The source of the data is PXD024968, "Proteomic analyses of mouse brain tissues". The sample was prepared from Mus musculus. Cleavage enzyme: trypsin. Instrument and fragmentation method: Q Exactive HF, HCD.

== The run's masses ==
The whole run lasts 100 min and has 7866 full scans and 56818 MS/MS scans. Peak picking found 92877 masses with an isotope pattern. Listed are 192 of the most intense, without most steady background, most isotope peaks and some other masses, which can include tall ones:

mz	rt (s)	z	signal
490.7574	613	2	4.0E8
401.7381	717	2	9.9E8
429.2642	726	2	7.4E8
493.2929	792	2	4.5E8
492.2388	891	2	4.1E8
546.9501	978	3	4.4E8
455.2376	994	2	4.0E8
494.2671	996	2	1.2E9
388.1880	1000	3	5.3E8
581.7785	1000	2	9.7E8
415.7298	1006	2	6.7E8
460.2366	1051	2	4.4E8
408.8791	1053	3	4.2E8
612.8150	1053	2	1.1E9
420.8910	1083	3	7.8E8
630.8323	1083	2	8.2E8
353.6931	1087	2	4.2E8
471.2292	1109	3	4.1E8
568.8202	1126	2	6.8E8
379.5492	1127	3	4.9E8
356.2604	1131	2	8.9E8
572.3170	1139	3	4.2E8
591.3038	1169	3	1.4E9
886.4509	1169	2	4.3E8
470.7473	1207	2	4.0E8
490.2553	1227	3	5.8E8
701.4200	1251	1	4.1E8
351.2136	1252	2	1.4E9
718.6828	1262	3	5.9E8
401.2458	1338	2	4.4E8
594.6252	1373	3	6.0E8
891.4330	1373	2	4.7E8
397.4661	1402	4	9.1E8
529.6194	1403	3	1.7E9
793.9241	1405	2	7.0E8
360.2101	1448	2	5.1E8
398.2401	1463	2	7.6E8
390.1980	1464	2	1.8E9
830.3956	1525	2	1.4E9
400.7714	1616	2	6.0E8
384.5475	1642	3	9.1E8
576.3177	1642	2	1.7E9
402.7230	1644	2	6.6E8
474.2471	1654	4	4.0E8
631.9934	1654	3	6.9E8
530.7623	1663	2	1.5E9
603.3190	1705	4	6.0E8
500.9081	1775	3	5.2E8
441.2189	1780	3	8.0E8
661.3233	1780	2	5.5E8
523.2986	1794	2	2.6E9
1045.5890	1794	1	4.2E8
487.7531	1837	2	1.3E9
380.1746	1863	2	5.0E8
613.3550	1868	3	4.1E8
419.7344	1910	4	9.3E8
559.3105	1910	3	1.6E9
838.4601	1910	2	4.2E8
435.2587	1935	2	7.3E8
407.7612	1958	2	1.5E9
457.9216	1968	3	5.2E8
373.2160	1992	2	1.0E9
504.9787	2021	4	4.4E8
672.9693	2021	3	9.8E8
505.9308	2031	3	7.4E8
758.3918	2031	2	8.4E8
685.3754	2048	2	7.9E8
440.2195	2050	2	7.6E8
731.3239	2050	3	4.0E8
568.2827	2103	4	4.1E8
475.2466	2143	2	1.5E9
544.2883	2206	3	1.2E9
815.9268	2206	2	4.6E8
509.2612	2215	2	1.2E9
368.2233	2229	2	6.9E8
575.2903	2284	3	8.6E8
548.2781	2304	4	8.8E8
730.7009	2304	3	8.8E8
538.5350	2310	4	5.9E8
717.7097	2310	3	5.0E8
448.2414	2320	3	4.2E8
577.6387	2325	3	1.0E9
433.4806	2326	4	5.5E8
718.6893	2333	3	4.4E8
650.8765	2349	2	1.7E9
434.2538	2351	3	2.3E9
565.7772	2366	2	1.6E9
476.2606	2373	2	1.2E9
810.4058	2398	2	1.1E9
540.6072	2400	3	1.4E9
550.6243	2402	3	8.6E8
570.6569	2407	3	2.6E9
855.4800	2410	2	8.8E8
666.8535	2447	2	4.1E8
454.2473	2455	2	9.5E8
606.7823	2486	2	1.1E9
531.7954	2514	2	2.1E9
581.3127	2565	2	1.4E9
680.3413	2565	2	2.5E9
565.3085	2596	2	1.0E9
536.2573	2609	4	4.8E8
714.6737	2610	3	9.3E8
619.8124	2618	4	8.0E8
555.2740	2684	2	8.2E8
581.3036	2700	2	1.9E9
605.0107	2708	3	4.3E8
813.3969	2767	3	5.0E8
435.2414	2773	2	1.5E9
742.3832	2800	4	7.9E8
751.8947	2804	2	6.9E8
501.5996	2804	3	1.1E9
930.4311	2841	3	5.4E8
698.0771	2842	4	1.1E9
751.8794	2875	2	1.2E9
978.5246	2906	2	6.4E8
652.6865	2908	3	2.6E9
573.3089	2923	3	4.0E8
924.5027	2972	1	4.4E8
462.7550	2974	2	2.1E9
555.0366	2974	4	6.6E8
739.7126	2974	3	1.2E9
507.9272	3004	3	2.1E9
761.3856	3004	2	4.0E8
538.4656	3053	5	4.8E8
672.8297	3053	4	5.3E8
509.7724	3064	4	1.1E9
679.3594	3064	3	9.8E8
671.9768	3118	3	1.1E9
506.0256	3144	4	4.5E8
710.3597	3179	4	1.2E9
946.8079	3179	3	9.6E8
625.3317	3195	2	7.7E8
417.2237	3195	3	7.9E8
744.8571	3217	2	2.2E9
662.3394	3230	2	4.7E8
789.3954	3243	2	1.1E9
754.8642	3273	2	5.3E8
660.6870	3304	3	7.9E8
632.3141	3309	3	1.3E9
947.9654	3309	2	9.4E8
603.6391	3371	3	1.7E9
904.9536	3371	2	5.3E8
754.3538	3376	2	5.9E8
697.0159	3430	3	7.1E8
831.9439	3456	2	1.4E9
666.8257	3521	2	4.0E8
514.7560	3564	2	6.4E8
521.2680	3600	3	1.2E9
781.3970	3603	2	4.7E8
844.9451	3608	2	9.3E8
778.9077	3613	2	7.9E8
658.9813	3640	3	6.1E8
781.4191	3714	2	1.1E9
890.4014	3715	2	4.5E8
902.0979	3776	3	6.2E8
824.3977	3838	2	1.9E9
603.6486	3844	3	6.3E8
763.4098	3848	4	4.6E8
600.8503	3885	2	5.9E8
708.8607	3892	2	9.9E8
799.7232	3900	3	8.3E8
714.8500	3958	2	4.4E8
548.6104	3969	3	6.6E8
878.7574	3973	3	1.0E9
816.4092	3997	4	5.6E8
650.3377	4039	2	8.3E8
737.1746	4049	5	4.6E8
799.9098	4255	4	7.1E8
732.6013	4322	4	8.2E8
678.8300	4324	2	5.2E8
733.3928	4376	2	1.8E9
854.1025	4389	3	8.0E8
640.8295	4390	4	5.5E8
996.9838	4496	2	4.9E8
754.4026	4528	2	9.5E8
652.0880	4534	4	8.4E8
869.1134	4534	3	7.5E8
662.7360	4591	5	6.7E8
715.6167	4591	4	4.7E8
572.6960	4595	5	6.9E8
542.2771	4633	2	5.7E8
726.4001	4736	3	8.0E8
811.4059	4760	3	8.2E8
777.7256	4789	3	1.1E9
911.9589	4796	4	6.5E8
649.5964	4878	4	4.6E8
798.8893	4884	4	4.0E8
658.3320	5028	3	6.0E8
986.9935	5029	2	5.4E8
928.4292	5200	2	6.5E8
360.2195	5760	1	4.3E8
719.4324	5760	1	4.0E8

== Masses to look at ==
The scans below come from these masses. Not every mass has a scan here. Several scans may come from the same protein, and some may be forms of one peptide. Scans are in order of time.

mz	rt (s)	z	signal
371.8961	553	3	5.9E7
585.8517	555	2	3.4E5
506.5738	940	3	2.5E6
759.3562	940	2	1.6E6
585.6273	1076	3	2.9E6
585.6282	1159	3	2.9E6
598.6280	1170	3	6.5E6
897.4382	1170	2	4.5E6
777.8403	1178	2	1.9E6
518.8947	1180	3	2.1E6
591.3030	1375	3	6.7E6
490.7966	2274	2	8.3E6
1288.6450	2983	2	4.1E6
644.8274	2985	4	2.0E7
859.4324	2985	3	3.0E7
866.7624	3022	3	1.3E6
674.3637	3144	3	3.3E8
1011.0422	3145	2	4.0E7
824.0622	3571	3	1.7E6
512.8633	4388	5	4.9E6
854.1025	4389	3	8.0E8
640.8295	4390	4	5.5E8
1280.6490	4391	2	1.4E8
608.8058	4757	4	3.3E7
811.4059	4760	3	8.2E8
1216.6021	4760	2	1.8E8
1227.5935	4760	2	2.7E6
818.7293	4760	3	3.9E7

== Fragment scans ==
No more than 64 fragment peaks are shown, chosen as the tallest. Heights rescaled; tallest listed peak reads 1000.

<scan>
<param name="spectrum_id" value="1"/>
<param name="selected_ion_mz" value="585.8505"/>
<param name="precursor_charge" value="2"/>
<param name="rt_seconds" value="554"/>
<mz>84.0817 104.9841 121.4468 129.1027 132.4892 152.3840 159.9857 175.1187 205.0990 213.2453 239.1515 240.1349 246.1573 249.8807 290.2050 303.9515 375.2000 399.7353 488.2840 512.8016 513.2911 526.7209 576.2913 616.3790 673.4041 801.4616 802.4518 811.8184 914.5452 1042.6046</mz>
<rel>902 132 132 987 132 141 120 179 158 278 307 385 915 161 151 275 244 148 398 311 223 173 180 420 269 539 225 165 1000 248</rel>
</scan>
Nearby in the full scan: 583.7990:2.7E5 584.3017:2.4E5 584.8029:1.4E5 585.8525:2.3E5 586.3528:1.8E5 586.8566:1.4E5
Plausible peptides: {"KQIQK(cam)LEAR": 0.35, "KQLQK(cam)LEAR": 0.35}
Protein: Myosin-4 (Myh4, Q5SX39) (or a close relative), if the peptide is right
Assignments, taking the likeliest candidate: y_7 at 914.5452; y_2 at 246.1573; K-NH3 immonium at 84.0817; y_6 at 801.4616; y_4 at 488.2840; b_2-NH3 at 240.1349; y_8-H2O²⁺ at 512.8016; b_2-H2O at 239.1515; y_5 at 673.4041; y_8 at 1042.6046; y_3 at 375.2000; y_8-NH3²⁺ at 513.2911; y_1 at 175.1187

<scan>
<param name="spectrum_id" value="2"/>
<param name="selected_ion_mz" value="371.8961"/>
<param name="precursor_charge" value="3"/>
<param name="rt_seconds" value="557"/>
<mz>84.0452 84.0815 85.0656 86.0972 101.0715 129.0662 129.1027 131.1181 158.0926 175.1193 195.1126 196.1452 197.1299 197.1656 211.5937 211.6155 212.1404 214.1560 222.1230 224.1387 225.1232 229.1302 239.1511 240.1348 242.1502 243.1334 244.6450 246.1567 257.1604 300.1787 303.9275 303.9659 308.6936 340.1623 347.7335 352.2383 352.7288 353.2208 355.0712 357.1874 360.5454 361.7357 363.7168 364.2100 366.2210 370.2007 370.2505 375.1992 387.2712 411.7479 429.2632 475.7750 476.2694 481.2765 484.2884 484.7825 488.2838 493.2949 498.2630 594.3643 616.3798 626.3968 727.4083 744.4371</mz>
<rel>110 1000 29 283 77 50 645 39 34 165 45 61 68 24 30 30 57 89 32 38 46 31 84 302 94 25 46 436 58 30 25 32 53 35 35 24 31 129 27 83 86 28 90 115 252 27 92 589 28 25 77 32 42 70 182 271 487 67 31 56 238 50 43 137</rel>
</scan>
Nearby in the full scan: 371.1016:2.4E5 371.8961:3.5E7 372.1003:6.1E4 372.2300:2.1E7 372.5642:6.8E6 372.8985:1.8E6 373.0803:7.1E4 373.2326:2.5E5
Plausible peptides: {"KQIQKLEAR": 0.50, "KQLQKLEAR": 0.50}
Protein: Myosin-4 (Myh4, Q5SX39) (or a close relative)
Assignments, taking the likeliest candidate: K-NH3 immonium at 84.0815; y_3 at 375.1992; y_4 at 488.2838; y_2 at 246.1567; b_2-NH3 at 240.1348; L/I immonium at 86.0972; y_8-NH3²⁺ at 484.7825; parent-NH3³⁺ at 366.2210; y_5 at 616.3798; y_8-H2O²⁺ at 484.2884; y_1 at 175.1193; y_6 at 744.4371; b_3-NH3 at 353.2208; y_6-NH3²⁺ at 364.2100; E-H2O immonium at 84.0452; internal-QI at 242.1502; y_6-H2O²⁺ at 363.7168; internal-QI-CO at 214.1560; b_2-H2O at 239.1511; y_3-H2O at 357.1874; y_7²⁺ at 429.2632; Q immonium at 101.0715; b_4-NH3 at 481.2765; y_8²⁺ at 493.2949; b_2 at 257.1604; y_5²⁺ at 308.6936; b_5 at 626.3968; y_4²⁺ at 244.6450; internal-LE-H2O at 225.1232; y_6-NH3 at 727.4083; y_1-NH3 at 158.0926; y_2-NH3 at 229.1302; y_5-NH3²⁺ at 300.1787; b_6-NH3²⁺ at 361.7357; internal-LE at 243.1334; b_3-H2O at 352.2383

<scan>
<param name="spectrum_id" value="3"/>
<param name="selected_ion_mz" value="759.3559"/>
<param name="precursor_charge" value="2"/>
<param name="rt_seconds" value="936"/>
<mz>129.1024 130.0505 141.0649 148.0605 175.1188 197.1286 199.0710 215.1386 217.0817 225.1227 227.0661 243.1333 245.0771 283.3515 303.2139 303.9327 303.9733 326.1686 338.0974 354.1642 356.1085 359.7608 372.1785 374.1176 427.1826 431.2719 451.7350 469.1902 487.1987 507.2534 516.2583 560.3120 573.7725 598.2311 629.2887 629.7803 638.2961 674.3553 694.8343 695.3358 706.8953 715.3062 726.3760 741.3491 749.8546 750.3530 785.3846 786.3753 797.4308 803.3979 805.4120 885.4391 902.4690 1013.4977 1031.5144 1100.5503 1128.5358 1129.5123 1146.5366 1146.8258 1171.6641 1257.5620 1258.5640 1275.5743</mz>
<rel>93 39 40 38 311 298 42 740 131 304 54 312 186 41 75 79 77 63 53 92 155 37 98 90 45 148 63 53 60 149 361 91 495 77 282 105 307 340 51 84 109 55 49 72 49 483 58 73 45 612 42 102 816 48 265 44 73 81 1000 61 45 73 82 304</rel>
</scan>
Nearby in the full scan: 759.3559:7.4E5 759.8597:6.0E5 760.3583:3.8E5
Plausible peptides: {"ELEN(deam)EVENEQKR": 0.99}
Protein: Myosin-4 (Myh4, Q5SX39)
Assignments: y_9 at 1146.5366; y_7 at 902.4690; a_2 at 215.1386; y_6 at 803.3979; y_9²⁺ at 573.7725; parent-H2O²⁺ at 750.3530; y_8²⁺ at 516.2583; y_5 at 674.3553; b_2 at 243.1333; y_1 at 175.1188; y_10²⁺ at 638.2961; y_10 at 1275.5743; b_2-H2O at 225.1227; y_10-H2O²⁺ at 629.2887; y_8 at 1031.5144; internal-EN(deam) at 245.0771; internal-EN(deam)E-H2O at 356.1085; y_8-H2O²⁺ at 507.2534; y_3 at 431.2719; internal-EN(deam)-CO at 217.0817; y_10-NH3²⁺ at 629.7803; y_7-NH3 at 885.4391; b_3 at 372.1785; b_3-H2O at 354.1642; y_4 at 560.3120; internal-EN(deam)E at 374.1176; y_11²⁺ M+1 at 695.3358; y_10-NH3 at 1258.5640; y_9-NH3 at 1129.5123; b_5-H2O at 598.2311; y_2 at 303.2139; y_10-H2O at 1257.5620; y_9-H2O at 1128.5358; y_6-NH3 at 786.3753; y_7²⁺ at 451.7350; b_4 at 487.1987; y_6-H2O at 785.3846; b_6 at 715.3062; internal-EN(deam)-H2O at 227.0661; b_4-H2O at 469.1902; y_11²⁺ at 694.8343; y_8-H2O at 1013.4977

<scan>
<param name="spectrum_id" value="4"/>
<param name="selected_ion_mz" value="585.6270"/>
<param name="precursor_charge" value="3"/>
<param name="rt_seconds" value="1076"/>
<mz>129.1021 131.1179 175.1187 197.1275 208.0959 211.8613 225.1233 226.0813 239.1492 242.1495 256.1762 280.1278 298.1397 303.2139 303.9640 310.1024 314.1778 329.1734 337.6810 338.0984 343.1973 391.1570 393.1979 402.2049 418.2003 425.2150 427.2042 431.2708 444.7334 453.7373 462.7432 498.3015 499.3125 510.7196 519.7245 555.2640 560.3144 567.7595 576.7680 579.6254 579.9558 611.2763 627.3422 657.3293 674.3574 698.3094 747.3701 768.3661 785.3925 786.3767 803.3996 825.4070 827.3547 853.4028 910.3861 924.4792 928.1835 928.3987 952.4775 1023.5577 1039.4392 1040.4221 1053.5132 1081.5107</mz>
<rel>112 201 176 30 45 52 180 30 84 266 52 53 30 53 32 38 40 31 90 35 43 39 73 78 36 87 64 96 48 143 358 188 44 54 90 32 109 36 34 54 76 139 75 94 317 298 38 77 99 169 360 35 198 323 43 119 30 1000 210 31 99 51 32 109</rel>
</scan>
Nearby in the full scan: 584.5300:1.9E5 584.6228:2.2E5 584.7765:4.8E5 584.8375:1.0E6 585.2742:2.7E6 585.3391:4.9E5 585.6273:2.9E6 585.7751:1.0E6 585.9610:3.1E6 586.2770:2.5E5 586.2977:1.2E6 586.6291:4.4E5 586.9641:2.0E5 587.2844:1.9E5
Compared with scan 3, this peptide measures about 237.16 Da heavier. Shared peaks include scan 3's y_1, y_2, y_3, y_4, y_5 and y_6. Shifted by that mass: that scan's b_6 to 952.4775 (b_8 here).
Plausible peptides: {"VRELEN(-nh3)EVENEQKR": 0.75}
Protein: Myosin-4 (Myh4, Q5SX39), if the peptide is right
Assignments: y_6 at 803.3996; b_7 at 853.4028; y_5 at 674.3574; b_8 at 952.4775; b_4 at 498.3015; y_1 at 175.1187; y_6-NH3 at 786.3767; a_8 at 924.4792; y_4 at 560.3144; b_9 at 1081.5107; y_6-H2O at 785.3925; y_3 at 431.2708; y_5-NH3 at 657.3293; y_5²⁺ at 337.6810; b_2-NH3 at 239.1492; y_6²⁺ at 402.2049; parent-NH3³⁺ at 579.9558; b_5 at 627.3422; y_6-H2O²⁺ at 393.1979; b_7²⁺ at 427.2042; parent-H2O³⁺ at 579.6254; y_2 at 303.2139; b_2 at 256.1762; b_5²⁺ at 314.1778; b_7-H2O²⁺ at 418.2003; a_7 at 825.4070; a_9 at 1053.5132; y_5-NH3²⁺ at 329.1734

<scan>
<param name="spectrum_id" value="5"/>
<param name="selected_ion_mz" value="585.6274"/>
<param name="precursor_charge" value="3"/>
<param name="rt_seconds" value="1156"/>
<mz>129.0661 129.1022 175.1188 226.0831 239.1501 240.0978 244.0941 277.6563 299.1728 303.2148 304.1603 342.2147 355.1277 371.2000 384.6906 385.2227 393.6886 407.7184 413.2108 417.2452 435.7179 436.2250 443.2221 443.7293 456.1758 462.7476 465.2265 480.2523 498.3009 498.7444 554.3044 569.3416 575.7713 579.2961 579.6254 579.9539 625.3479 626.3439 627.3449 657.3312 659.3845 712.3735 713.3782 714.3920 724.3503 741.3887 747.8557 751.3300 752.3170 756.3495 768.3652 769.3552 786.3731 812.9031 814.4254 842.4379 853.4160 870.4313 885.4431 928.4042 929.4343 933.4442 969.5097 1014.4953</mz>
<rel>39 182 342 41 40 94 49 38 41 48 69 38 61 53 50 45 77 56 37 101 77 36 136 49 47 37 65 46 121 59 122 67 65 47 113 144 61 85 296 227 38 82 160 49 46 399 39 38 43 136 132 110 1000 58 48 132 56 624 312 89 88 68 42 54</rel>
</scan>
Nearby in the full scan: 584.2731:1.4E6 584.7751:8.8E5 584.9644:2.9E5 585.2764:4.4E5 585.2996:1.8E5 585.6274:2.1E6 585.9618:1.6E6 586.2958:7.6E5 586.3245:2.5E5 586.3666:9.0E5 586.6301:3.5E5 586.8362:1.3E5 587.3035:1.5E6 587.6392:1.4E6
Plausible peptides: {"VRELENEVEN(-nh3)EQKR": 0.60, "VRELENEVENEQ(-nh3)KR": 0.15}
Protein: Myosin-4 (Myh4, Q5SX39), if the peptide is right
Assignments, taking the likeliest candidate: y_6 at 786.3731; b_7 at 870.4313; b_6 at 741.3887; y_1 at 175.1188; y_7 at 885.4431; b_5 at 627.3449; y_5 at 657.3312; parent-NH3³⁺ at 579.9539; y_7²⁺ at 443.2221; a_7 at 842.4379; y_6-H2O at 768.3652; b_4 at 498.3009; parent-H2O³⁺ at 579.6254; y_6-NH3 at 769.3552; b_7²⁺ at 435.7179; y_6²⁺ at 393.6886; internal-N(-nh3)EQ at 355.1277; y_8-H2O²⁺ at 498.7444; b_7-NH3 at 853.4160; y_8 at 1014.4953; b_6²⁺ at 371.2000; y_6-H2O²⁺ at 384.6906; internal-EN at 244.0941; y_2 at 303.2148; b_6-NH3 at 724.3503; b_3 at 385.2227; b_8 at 969.5097; internal-EN-H2O at 226.0831; b_2-NH3 at 239.1501

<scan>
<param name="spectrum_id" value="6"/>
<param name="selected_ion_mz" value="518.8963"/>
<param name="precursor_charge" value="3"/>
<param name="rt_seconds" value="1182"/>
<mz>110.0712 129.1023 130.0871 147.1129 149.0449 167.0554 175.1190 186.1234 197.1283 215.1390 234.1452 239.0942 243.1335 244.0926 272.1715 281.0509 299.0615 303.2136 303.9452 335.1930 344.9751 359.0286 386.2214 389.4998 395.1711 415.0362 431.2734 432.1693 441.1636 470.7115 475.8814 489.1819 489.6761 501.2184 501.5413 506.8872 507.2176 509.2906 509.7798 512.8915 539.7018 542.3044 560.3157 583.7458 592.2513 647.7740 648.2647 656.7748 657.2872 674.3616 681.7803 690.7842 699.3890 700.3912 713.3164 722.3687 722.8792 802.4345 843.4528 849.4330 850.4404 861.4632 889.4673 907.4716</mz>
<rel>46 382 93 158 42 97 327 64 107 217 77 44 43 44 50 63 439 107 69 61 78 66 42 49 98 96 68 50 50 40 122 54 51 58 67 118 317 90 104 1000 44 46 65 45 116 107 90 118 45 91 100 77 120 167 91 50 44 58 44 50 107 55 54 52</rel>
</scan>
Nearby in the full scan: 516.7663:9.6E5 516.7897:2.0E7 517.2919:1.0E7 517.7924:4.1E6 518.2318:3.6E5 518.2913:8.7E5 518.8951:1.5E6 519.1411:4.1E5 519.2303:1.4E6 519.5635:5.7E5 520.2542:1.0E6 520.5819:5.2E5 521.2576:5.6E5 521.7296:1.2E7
Compared with scan 3, the neutral mass is about 36.97 Da heavier. Shared peaks include that scan's b_2, y_1, y_2, y_3, y_4 and y_5. Moved by the same mass, divided by the ion's charge: scan 3's y_9²⁺ to 592.2513, y_10²⁺ to 656.7748, y_11²⁺ to 713.3164.
Plausible peptides: {"ELENEVENEQKR, carrying a potassium ion in place of a proton (+37.956 Da) at an undetermined site": 0.90}
Protein: Myosin-4 (Myh4, Q5SX39)
Assignments: parent-H2O³⁺ at 512.8915; y_1 at 175.1190; a_2 at 215.1390; y_11³⁺ at 475.8814; y_10²⁺ at 656.7748; y_9²⁺ at 592.2513; y_10-H2O²⁺ at 647.7740; y_2 at 303.2136; b_11-H2O²⁺ at 681.7803; y_9³⁺ at 395.1711; y_11²⁺ at 713.3164; y_5 at 674.3616; y_10-NH3²⁺ at 648.2647; b_11²⁺ at 690.7842; y_3 at 431.2734; y_4 at 560.3157; y_4-H2O at 542.3044; y_9-NH3²⁺ at 583.7458; b_2 at 243.1335

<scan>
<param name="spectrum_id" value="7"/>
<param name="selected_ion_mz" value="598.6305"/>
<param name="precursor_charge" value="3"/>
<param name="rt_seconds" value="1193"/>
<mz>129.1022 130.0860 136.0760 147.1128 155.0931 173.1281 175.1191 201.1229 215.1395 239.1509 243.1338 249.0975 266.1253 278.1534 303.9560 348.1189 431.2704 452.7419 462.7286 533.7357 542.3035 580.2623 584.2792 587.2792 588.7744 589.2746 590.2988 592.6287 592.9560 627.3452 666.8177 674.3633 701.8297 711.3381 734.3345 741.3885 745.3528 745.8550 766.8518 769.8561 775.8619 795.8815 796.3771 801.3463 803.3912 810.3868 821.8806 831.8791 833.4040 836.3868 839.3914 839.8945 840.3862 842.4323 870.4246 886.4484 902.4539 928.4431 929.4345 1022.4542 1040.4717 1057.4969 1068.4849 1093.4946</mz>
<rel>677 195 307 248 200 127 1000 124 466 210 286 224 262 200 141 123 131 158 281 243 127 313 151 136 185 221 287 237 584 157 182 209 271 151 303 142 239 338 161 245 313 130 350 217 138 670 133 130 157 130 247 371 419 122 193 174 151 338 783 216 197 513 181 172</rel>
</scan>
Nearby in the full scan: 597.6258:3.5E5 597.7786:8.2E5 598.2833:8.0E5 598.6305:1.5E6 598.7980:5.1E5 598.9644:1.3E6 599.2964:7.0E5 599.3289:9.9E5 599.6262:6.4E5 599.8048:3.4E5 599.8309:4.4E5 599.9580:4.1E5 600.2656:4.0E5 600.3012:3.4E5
Relative to scan 6, the neutral mass is about 239.20 Da heavier. Recurring here: scan 6's y_1, y_3 and y_5. Shifted by that mass, divided by the ion's charge: that scan's b_11²⁺ to 810.3868 (b_13²⁺ here).
Plausible peptides: {"VRELENEVENEQKR, carrying a sodium ion in place of a proton (+21.982 Da) at an undetermined site": 0.90}
Protein: Myosin-4 (Myh4, Q5SX39)
Assignments: y_1 at 175.1191; b_13²⁺ at 810.3868; parent-NH3³⁺ at 592.9560; y_13-NH3²⁺ M+1 at 839.8945; y_13-NH3²⁺ at 839.3914; y_12²⁺ at 769.8561; parent-H2O³⁺ at 592.6287; b_2-NH3 at 239.1509; y_5 at 674.3633; b_5 at 627.3452; y_7 at 902.4539; y_9²⁺ at 584.2792; b_6 at 741.3885; y_6 at 803.3912; y_3 at 431.2704; y_4-H2O at 542.3035

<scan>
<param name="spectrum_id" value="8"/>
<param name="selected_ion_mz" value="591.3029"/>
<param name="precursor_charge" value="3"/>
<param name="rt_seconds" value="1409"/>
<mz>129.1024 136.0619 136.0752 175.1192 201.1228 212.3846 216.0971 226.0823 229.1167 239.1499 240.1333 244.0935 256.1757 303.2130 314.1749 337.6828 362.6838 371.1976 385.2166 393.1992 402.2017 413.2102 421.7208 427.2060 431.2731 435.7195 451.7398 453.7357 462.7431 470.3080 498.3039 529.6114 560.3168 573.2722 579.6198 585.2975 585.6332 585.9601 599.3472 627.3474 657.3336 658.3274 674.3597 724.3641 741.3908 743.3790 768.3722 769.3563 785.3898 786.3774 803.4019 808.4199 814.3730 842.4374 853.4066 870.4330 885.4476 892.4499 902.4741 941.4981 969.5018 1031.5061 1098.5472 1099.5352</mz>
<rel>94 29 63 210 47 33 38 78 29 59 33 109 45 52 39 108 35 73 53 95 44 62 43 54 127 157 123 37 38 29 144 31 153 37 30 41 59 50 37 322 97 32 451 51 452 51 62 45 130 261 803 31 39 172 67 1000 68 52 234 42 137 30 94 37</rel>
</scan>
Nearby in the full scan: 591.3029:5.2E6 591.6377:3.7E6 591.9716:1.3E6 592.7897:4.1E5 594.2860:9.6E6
Against scan 7, the neutral mass is about 21.98 Da lighter. The peaks in common include scan 7's b_5, b_6, y_1, y_3, y_5, y_6 and y_7.
Plausible peptides: {"VRELENEVENEQKR": 0.99}
Protein: Myosin-4 (Myh4, Q5SX39)
Assignments: b_7 at 870.4330; y_6 at 803.4019; b_6 at 741.3908; y_5 at 674.3597; b_5 at 627.3474; y_6-NH3 at 786.3774; y_7 at 902.4741; y_1 at 175.1192; a_7 at 842.4374; b_7²⁺ at 435.7195; y_4 at 560.3168; b_4 at 498.3039; b_8 at 969.5018; y_6-H2O at 785.3898; y_3 at 431.2731; y_7²⁺ at 451.7398; internal-EN at 244.0935; y_5²⁺ at 337.6828; y_5-NH3 at 657.3336; y_6-H2O²⁺ at 393.1992; b_9 at 1098.5472; internal-EN-H2O at 226.0823; b_6²⁺ at 371.1976; y_7-NH3 at 885.4476; b_7-NH3 at 853.4066; b_2-NH3 at 239.1499; parent-NH3³⁺ at 585.6332; b_7-NH3²⁺ at 427.2060; b_3 at 385.2166; y_2 at 303.2130; b_6-NH3 at 724.3641; internal-EV-CO at 201.1228; b_2 at 256.1757; y_6²⁺ at 402.2017; parent-H2O³⁺ at 585.2975; b_5²⁺ at 314.1749; internal-EN-CO at 216.0971; b_6-NH3²⁺ at 362.6838; y_8 at 1031.5061; a_4 at 470.3080; internal-EV at 229.1167

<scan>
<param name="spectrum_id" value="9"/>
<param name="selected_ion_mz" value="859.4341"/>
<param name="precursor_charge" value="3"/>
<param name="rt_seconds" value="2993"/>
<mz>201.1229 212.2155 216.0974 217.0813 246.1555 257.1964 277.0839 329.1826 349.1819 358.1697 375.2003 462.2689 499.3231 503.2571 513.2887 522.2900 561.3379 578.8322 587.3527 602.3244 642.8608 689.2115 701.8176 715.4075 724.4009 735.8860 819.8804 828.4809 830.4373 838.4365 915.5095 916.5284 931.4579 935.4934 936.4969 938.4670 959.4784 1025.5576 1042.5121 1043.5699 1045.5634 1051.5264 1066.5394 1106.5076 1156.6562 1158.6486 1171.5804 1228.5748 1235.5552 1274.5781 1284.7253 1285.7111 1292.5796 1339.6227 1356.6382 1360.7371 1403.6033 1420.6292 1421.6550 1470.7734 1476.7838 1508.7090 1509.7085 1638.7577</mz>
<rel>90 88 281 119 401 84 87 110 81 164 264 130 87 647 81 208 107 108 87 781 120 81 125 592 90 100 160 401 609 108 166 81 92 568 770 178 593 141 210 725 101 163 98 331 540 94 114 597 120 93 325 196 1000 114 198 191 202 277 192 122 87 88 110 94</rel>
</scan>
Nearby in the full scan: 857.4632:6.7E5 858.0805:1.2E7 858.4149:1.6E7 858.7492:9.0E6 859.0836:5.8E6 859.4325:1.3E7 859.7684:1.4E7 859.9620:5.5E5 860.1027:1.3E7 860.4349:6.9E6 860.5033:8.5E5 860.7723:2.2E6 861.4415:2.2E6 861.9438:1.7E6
Plausible peptides: {"KKLETDISQIQGEM(ox)EDIVQEAR": 0.99}
Protein: Myosin-4 (Myh4, Q5SX39) (or a close relative)
Assignments: y_11 at 1292.5796; y_5 at 602.3244; b_9 at 1043.5699; y_4 at 503.2571; y_7 at 830.4373; y_11-CH4SO at 1228.5748; y_8 at 959.4784; b_10 at 1156.6562; b_7 at 828.4809; y_2 at 246.1555; y_9 at 1106.5076; b_11 at 1284.7253; internal-SQ at 216.0974; y_12 at 1420.6292; y_3 at 375.2003; y_9-CH4SO at 1042.5121; b_9²⁺ at 522.2900; y_12-NH3 at 1403.6033; y_12-CH4SO at 1356.6382; b_8 at 915.5095; y_3-NH3 at 358.1697; b_9-H2O at 1025.5576; y_12-H2O²⁺ at 701.8176; b_13 at 1470.7734; y_10 at 1235.5552; b_11²⁺ at 642.8608; internal-ISQ at 329.1826; b_10²⁺ at 578.8322; b_13²⁺ at 735.8860; y_11-H2O at 1274.5781; internal-IS at 201.1229; internal-EM(ox) at 277.0839; b_4 at 499.3231; b_2 at 257.1964; b_9-H2O²⁺ at 513.2887
Looks chimeric with: TDLNHENLKGGDDLDPNYVLSSR [z=3] - b_2 at 217.0813; y_3 at 349.1819; y_4 at 462.2689; y_5 at 561.3379; y_6 at 724.4009; y_7 at 838.4365; y_8 at 935.4934

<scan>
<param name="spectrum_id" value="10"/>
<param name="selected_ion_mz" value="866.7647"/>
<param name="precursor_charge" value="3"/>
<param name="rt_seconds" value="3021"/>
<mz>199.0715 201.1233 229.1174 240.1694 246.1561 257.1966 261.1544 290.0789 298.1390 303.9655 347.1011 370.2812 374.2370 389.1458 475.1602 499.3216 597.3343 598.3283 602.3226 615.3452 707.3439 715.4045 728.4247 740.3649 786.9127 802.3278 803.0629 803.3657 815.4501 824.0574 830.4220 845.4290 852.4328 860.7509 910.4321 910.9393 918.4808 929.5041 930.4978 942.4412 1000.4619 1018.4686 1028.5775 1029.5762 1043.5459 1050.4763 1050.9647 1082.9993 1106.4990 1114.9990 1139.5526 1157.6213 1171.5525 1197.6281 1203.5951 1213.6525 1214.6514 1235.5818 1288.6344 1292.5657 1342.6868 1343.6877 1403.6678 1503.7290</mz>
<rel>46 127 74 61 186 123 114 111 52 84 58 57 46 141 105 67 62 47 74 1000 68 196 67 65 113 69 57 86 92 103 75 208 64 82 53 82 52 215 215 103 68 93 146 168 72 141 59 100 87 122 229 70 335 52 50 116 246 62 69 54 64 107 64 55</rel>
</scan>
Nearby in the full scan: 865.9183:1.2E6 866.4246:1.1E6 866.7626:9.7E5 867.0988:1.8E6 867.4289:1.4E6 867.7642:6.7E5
Plausible peptides: {"KKLETDISQIQGEM(ox)EDIVQEAR + a sodium ion in place of a proton (+21.982 Da) (site open)": 0.40}
Protein: Myosin-4 (Myh4, Q5SX39) (or a close relative), if the peptide is right
Assignments: y_20²⁺ at 1171.5525; parent-CH4SO³⁺ at 845.4290; b_6 at 715.4045; y_2 at 246.1561; y_18²⁺ at 1050.4763; b_2 at 257.1966; y_19²⁺ at 1114.9990; b_16²⁺ at 942.4412; y_21³⁺ at 824.0574; y_19-CH4SO²⁺ at 1082.9993; y_9 at 1106.4990; parent-H2O³⁺ at 860.7509; y_7 at 830.4220; y_5 at 602.3226; b_4 at 499.3216; y_21²⁺ at 1235.5818; b_2-NH3 at 240.1694; b_3 at 370.2812; b_21-H2O²⁺ at 1203.5951

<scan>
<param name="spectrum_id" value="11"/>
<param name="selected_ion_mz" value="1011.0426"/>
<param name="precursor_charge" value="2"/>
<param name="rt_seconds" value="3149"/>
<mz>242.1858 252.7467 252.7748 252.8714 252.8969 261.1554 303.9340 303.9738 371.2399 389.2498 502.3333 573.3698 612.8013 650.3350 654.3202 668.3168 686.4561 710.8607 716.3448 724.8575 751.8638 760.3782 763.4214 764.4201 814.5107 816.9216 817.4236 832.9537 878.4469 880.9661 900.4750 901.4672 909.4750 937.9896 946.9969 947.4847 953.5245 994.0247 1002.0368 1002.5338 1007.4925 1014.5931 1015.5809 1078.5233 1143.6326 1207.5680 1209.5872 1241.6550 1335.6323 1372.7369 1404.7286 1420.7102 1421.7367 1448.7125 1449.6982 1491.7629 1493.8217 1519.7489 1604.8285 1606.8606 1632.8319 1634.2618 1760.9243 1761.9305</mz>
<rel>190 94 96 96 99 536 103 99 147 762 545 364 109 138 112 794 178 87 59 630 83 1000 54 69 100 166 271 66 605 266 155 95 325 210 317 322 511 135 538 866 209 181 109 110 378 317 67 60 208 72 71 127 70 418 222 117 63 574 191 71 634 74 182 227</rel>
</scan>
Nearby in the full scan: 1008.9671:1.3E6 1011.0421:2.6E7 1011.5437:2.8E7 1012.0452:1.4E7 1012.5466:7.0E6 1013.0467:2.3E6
Plausible peptides: {"DLQHRLDEAEQLALKGGK": 0.50, "DLQHRLDEAEQIALKGGK": 0.50}
Protein: Myosin-4 (Myh4, Q5SX39) (or a close relative)
Assignments, taking the likeliest candidate: b_13²⁺ at 760.3782; parent-NH3²⁺ at 1002.5338; b_11²⁺ at 668.3168; y_4 at 389.2498; b_14 at 1632.8319; b_12²⁺ at 724.8575; b_7 at 878.4469; b_13 at 1519.7489; y_5 at 502.3333; parent-H2O²⁺ at 1002.0368; y_3 at 261.1554; y_17²⁺ at 953.5245; b_12 at 1448.7125; y_11 at 1143.6326; y_6 at 573.3698; b_16²⁺ at 909.4750; b_10 at 1207.5680; b_14²⁺ M+1 at 817.4236; b_15²⁺ at 880.9661; b_15 M+1 at 1761.9305; b_17²⁺ at 937.9896; b_8 at 1007.4925; b_11 at 1335.6323; a_14 at 1604.8285; internal-LK at 242.1858; b_15 at 1760.9243; y_10 at 1014.5931; y_7 at 686.4561; b_14²⁺ at 816.9216; b_16-H2O²⁺ at 900.4750; y_4-H2O at 371.2399; b_5 at 650.3350; a_12 at 1420.7102; b_9 at 1078.5233; y_8 at 814.5107; b_13-NH3²⁺ at 751.8638; y_14²⁺ at 764.4201; y_15²⁺ at 832.9537; b_12-NH3²⁺ at 716.3448; b_6 at 763.4214

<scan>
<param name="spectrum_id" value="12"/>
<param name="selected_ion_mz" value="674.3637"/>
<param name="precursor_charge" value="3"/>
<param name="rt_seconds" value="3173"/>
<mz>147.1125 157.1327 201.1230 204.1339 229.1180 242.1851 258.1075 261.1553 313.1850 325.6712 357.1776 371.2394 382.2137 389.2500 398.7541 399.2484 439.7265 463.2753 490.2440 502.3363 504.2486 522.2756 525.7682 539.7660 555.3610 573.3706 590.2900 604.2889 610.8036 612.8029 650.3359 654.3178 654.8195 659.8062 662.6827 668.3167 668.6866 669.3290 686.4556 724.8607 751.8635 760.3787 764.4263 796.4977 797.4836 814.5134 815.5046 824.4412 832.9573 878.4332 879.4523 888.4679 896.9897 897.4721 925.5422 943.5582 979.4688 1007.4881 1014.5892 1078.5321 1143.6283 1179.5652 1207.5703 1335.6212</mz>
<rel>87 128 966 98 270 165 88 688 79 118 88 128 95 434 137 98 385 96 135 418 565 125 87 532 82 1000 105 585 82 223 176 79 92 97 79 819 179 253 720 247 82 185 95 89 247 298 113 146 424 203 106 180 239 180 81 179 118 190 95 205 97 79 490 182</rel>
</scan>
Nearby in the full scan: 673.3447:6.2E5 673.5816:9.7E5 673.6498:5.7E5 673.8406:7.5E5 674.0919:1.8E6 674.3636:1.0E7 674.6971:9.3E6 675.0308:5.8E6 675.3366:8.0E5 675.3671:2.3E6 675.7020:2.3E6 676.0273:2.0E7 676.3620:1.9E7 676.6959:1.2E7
Plausible peptides: {"DLQHRLDEAEQLALKGGK": 0.50, "DLQHRLDEAEQIALKGGK": 0.50}
Protein: Myosin-4 (Myh4, Q5SX39) (or a close relative)
Assignments, taking the likeliest candidate: y_6 at 573.3706; a_2 at 201.1230; b_11²⁺ at 668.3167; y_7 at 686.4556; y_3 at 261.1553; b_10²⁺ at 604.2889; b_8²⁺ at 504.2486; b_9²⁺ at 539.7660; b_10 at 1207.5703; y_4 at 389.2500; y_15²⁺ at 832.9573; y_5 at 502.3363; b_7²⁺ at 439.7265; y_8 at 814.5134; b_2 at 229.1180; y_8-NH3 at 797.4836; b_12²⁺ at 724.8607; y_16²⁺ at 896.9897; b_9 at 1078.5321; b_8 at 1007.4881; b_13²⁺ at 760.3787; b_11 at 1335.6212; y_16-NH3²⁺ at 888.4679; parent-NH3³⁺ at 668.6866; y_9 at 943.5582; b_5 at 650.3359; internal-LK at 242.1851; y_15-NH3²⁺ at 824.4412; y_4-H2O at 371.2394; internal-HRLD at 522.2756; b_5²⁺ at 325.6712; y_8-NH3²⁺ at 399.2484; y_2 at 204.1339; b_11-NH3²⁺ at 659.8062; y_11 at 1143.6283; y_9-H2O²⁺ at 463.2753; y_14²⁺ at 764.4263; y_10 at 1014.5892; b_6²⁺ at 382.2137; internal-EQ at 258.1075; b_3 at 357.1776; y_1 at 147.1125; b_13-NH3²⁺ at 751.8635; y_9-H2O at 925.5422; internal-QLA at 313.1850

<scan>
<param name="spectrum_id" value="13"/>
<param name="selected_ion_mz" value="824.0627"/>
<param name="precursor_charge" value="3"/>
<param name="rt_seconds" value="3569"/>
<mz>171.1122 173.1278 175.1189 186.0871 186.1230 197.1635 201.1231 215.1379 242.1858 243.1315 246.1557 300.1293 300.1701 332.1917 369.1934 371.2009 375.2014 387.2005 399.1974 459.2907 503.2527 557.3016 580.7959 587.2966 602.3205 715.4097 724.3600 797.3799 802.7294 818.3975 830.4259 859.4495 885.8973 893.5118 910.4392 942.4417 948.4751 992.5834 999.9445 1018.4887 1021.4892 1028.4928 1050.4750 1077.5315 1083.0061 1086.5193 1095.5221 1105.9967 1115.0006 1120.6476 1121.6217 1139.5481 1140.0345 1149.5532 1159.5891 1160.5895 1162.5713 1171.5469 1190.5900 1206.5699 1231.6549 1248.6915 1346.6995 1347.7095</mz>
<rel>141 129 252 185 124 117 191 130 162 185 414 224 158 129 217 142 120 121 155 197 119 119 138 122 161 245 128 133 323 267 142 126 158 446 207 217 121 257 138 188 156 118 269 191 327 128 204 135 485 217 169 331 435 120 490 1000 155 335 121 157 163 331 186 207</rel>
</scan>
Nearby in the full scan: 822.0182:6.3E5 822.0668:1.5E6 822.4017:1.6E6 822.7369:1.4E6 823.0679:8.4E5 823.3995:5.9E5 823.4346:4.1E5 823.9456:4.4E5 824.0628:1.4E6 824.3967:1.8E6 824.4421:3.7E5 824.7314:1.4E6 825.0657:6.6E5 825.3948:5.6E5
Compared with scan 9, the neutral mass is about 106.11 Da lighter. Recurring here: scan 9's y_2, y_3, y_4, y_5 and y_7.
Plausible peptides: {"KLETDISQIQGEM(ox)EDIVQEAR with a sodium ion in place of a proton (+21.982 Da); the site is not settled": 0.90}
Protein: Myosin-4 (Myh4, Q5SX39) (or a close relative)
Assignments: y_19²⁺ at 1115.0006; b_20-NH3²⁺ at 1140.0345; y_2 at 246.1557; y_20²⁺ at 1171.5469; y_20-CH4SO²⁺ at 1139.5481; y_19-CH4SO²⁺ at 1083.0061; parent-CH4SO³⁺ at 802.7294; y_18²⁺ at 1050.4750; parent-NH3³⁺ at 818.3975; y_1 at 175.1189; y_6 at 715.4097; y_16²⁺ at 942.4417; y_16-CH4SO²⁺ at 910.4392; y_4-H2O²⁺ at 243.1315; b_2 at 242.1858; y_5 at 602.3205; y_15²⁺ at 885.8973; y_7 at 830.4259; y_17²⁺ at 999.9445; y_19-H2O²⁺ at 1105.9967; b_5 at 587.2966; y_3 at 375.2014; y_4 at 503.2527

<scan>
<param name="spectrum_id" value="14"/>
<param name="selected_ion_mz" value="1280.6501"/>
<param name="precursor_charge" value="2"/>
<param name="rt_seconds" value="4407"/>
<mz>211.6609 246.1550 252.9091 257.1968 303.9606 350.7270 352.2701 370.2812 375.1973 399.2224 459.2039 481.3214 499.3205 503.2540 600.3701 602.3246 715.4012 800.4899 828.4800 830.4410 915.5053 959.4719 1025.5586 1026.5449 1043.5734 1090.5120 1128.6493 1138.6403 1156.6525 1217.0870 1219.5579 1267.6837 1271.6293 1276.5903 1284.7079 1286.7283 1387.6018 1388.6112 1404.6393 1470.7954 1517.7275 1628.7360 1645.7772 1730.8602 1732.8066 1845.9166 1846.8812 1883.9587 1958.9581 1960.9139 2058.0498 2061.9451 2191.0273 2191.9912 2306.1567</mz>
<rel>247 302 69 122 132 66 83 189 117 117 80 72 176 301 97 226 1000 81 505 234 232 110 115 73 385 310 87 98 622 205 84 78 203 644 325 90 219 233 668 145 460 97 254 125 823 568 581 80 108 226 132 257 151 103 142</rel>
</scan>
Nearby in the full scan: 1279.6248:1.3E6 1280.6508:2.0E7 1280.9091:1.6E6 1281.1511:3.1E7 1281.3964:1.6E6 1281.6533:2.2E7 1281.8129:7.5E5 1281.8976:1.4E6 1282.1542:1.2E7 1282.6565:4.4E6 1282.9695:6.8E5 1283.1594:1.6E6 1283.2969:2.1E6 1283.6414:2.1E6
Compared with scan 9, the neutral mass is about 15.99 Da lighter. The peaks in common include that scan's b_11, b_13, y_2, y_3, y_4, y_5, y_7 and y_8. Moved by the same mass: that scan's y_9 to 1090.5120, y_10 to 1219.5579, y_11 to 1276.5903, y_12 to 1404.6393.
Plausible peptides: {"KKLETDISQIQGEMEDIVQEAR": 0.99}
Protein: Myosin-4 (Myh4, Q5SX39) (or a close relative)
Assignments: b_6 at 715.4012; y_15 at 1732.8066; y_12 at 1404.6393; y_11 at 1276.5903; b_10 at 1156.6525; b_16 at 1845.9166; b_7 at 828.4800; y_13 at 1517.7275; b_9 at 1043.5734; b_11 at 1284.7079; y_9 at 1090.5120; y_2 at 246.1550; y_4 at 503.2540; y_18 at 2061.9451; y_14 at 1645.7772; y_7 at 830.4410; y_12-NH3 M+1 at 1388.6112; b_8 at 915.5053; y_17 at 1960.9139; y_5 at 602.3246; y_12-NH3 at 1387.6018; parent-H2O²⁺ at 1271.6293; b_3 at 370.2812; b_4 at 499.3205; y_19 at 2191.0273; b_13 at 1470.7954; b_18 at 2058.0498; b_15 at 1730.8602; b_2 at 257.1968; y_3 at 375.1973; b_9-H2O at 1025.5586; y_8 at 959.4719; b_17 at 1958.9581; b_10-H2O at 1138.6403; y_14-NH3 at 1628.7360; b_5 at 600.3701; y_10 at 1219.5579; b_3-H2O at 352.2701; a_7 at 800.4899; internal-LETD at 459.2039; b_11-NH3 at 1267.6837; b_9-NH3 at 1026.5449; b_4-H2O at 481.3214

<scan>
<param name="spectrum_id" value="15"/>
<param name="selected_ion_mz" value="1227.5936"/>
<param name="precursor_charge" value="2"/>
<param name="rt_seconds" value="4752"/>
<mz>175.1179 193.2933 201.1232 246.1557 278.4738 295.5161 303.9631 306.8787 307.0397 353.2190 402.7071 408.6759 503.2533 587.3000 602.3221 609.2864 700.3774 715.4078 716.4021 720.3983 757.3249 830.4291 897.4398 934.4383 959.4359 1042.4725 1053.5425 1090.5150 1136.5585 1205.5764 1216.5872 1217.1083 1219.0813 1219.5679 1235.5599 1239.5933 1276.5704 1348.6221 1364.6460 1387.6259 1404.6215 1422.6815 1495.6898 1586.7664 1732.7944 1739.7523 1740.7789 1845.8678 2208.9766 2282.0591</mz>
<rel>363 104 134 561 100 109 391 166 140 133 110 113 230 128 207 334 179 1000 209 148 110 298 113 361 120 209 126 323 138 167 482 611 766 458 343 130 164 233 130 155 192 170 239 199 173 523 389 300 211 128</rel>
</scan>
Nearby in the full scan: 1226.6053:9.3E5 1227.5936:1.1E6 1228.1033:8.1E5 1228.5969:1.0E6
Against scan 13, this peptide measures about 15.99 Da lighter. Recurring here: scan 13's y_1, y_2, y_4, y_5, y_6 and y_7.
Plausible peptides: {"KLETDISQIQGEMEDIVQEAR and a sodium ion in place of a proton (+21.982 Da), position not fixed by the fragments": 0.90}
Protein: Myosin-4 (Myh4, Q5SX39) (or a close relative)
Assignments: y_6 at 715.4078; parent-NH3²⁺ at 1219.0813; y_2 at 246.1557; b_15 at 1739.7523; y_10 at 1219.5679; y_1 at 175.1179; b_5 at 609.2864; y_9 at 1090.5150; y_16 at 1845.8678; y_7 at 830.4291; b_13 at 1495.6898; y_4 at 503.2533; b_19 at 2208.9766; y_5 at 602.3221; y_12 at 1404.6215; y_15 at 1732.7944; y_11 at 1276.5704; y_12-NH3 at 1387.6259; internal-IS at 201.1232; b_12 at 1364.6460

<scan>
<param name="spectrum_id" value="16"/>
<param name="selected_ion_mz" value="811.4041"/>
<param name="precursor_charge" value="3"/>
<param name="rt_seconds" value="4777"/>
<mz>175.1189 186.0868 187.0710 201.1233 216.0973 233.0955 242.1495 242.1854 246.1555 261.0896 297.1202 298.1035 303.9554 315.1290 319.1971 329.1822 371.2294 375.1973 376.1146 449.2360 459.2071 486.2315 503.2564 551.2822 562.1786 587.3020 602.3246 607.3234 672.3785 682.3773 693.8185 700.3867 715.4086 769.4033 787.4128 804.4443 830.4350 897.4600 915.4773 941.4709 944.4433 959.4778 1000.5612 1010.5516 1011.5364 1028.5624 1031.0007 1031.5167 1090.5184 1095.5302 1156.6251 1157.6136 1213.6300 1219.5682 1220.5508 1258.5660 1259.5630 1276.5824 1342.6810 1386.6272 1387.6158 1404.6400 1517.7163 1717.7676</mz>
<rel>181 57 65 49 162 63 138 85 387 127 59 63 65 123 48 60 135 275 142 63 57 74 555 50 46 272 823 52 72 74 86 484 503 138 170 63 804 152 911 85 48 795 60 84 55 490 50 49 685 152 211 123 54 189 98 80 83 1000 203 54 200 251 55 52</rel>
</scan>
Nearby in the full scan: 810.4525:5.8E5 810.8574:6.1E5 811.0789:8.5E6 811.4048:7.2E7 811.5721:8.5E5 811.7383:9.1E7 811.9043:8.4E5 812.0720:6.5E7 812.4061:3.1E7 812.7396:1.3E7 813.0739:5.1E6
Against scan 15, this peptide measures about 21.98 Da lighter. Recurring here: that scan's y_4, y_5, y_6, y_7, y_9, y_10, y_11 and y_12. Moved by the same mass: that scan's b_5 to 587.3020, b_12 to 1342.6810.
Plausible peptides: {"KLETDISQIQGEMEDIVQEAR": 0.99}
Protein: Myosin-4 (Myh4, Q5SX39) (or a close relative)
Assignments: y_11 at 1276.5824; b_8 at 915.4773; y_5 at 602.3246; y_7 at 830.4350; y_8 at 959.4778; y_9 at 1090.5184; y_4 at 503.2564; y_6 at 715.4086; b_9 at 1028.5624; b_6 at 700.3867; y_2 at 246.1555; y_3 at 375.1973; b_5 at 587.3020; y_12 at 1404.6400; b_10 at 1156.6251; b_12 at 1342.6810; y_12-NH3 at 1387.6158; y_10 at 1219.5682; y_1 at 175.1189; b_7 at 787.4128; internal-SQ at 216.0973; b_8-H2O at 897.4600; internal-MED at 376.1146; b_7-H2O at 769.4033; internal-QI at 242.1495; b_3 at 371.2294; internal-EM at 261.0896; internal-QGE at 315.1290; y_12-H2O²⁺ at 693.8185; y_8-H2O at 941.4709; b_2 at 242.1854; b_9-H2O at 1010.5516; y_11-NH3 at 1259.5630; y_11-H2O at 1258.5660; y_4-NH3 at 486.2315; b_6-H2O at 682.3773; internal-GE at 187.0710; internal-EM-CO at 233.0955; b_8-H2O²⁺ at 449.2360; internal-ISQ at 329.1822; a_9 at 1000.5612; internal-QGE-H2O at 297.1202; internal-QG at 186.0868; internal-LETD at 459.2071; y_13 at 1517.7163; b_9-NH3 at 1011.5364; b_11 at 1213.6300; y_12-H2O at 1386.6272; b_11²⁺ at 607.3234; internal-IS at 201.1233

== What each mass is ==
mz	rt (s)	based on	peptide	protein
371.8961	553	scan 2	KQIQKLEAR (I or L uncertain)	Myh4 (or a close relative)
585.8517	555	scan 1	KQIQK(cam)LEAR (only a guess)	Myh4 (or a close relative), if the peptide is right
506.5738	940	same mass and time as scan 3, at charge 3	ELEN(deam)EVENEQKR	Myh4
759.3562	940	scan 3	ELEN(deam)EVENEQKR	Myh4
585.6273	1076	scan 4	VRELEN(-nh3)EVENEQKR (uncertain)	Myh4, if the peptide is right
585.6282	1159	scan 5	VRELENEVEN(-nh3)EQKR (uncertain)	Myh4, if the peptide is right
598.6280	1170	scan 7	VRELENEVENEQKR and a sodium ion in place of a proton (+21.982 Da), position not fixed by the fragments	Myh4
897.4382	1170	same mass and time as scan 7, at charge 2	VRELENEVENEQKR + a sodium ion in place of a proton (+21.982 Da) (site open)	Myh4
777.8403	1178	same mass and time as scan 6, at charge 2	ELENEVENEQKR plus a potassium ion in place of a proton (+37.956 Da), site not determined	Myh4
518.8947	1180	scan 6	ELENEVENEQKR, carrying a potassium ion in place of a proton (+37.956 Da) at an undetermined site	Myh4
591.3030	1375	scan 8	VRELENEVENEQKR	Myh4
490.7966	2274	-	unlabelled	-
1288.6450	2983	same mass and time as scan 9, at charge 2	KKLETDISQIQGEM(ox)EDIVQEAR	Myh4 (or a close relative)
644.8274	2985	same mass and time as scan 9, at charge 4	KKLETDISQIQGEM(ox)EDIVQEAR	Myh4 (or a close relative)
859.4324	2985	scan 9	KKLETDISQIQGEM(ox)EDIVQEAR	Myh4 (or a close relative)
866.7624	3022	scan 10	KKLETDISQIQGEM(ox)EDIVQEAR and a sodium ion in place of a proton (+21.982 Da), position not fixed by the fragments (only a guess)	Myh4 (or a close relative), if the peptide is right
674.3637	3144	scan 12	DLQHRLDEAEQLALKGGK (I or L uncertain)	Myh4 (or a close relative)
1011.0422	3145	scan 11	DLQHRLDEAEQLALKGGK (I or L uncertain)	Myh4 (or a close relative)
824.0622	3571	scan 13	KLETDISQIQGEM(ox)EDIVQEAR, carrying a sodium ion in place of a proton (+21.982 Da) at an undetermined site	Myh4 (or a close relative)
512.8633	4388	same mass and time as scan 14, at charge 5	KKLETDISQIQGEMEDIVQEAR	Myh4 (or a close relative)
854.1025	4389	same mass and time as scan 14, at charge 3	KKLETDISQIQGEMEDIVQEAR	Myh4 (or a close relative)
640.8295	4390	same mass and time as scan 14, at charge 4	KKLETDISQIQGEMEDIVQEAR	Myh4 (or a close relative)
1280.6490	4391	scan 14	KKLETDISQIQGEMEDIVQEAR	Myh4 (or a close relative)
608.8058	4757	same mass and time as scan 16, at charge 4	KLETDISQIQGEMEDIVQEAR	Myh4 (or a close relative)
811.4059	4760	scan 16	KLETDISQIQGEMEDIVQEAR	Myh4 (or a close relative)
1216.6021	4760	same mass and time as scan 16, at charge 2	KLETDISQIQGEMEDIVQEAR	Myh4 (or a close relative)
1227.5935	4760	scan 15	KLETDISQIQGEMEDIVQEAR and a sodium ion in place of a proton (+21.982 Da), position not fixed by the fragments	Myh4 (or a close relative)
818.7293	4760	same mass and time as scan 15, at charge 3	KLETDISQIQGEMEDIVQEAR with a sodium ion in place of a proton (+21.982 Da) (unlocalised)	Myh4 (or a close relative)

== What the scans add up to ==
- Scans 2, 3, 6, 7, 8, 9, 11, 12, 13, 14, 15 and 16: 6 peptides of Myosin-4 (Myh4, Q5SX39). These scans cover residues 1732-1753 and 1796-1836 of its 1939 residues. 4 of the peptides could also come from a close relative. Scans 1, 4, 5 and 10 may belong here too.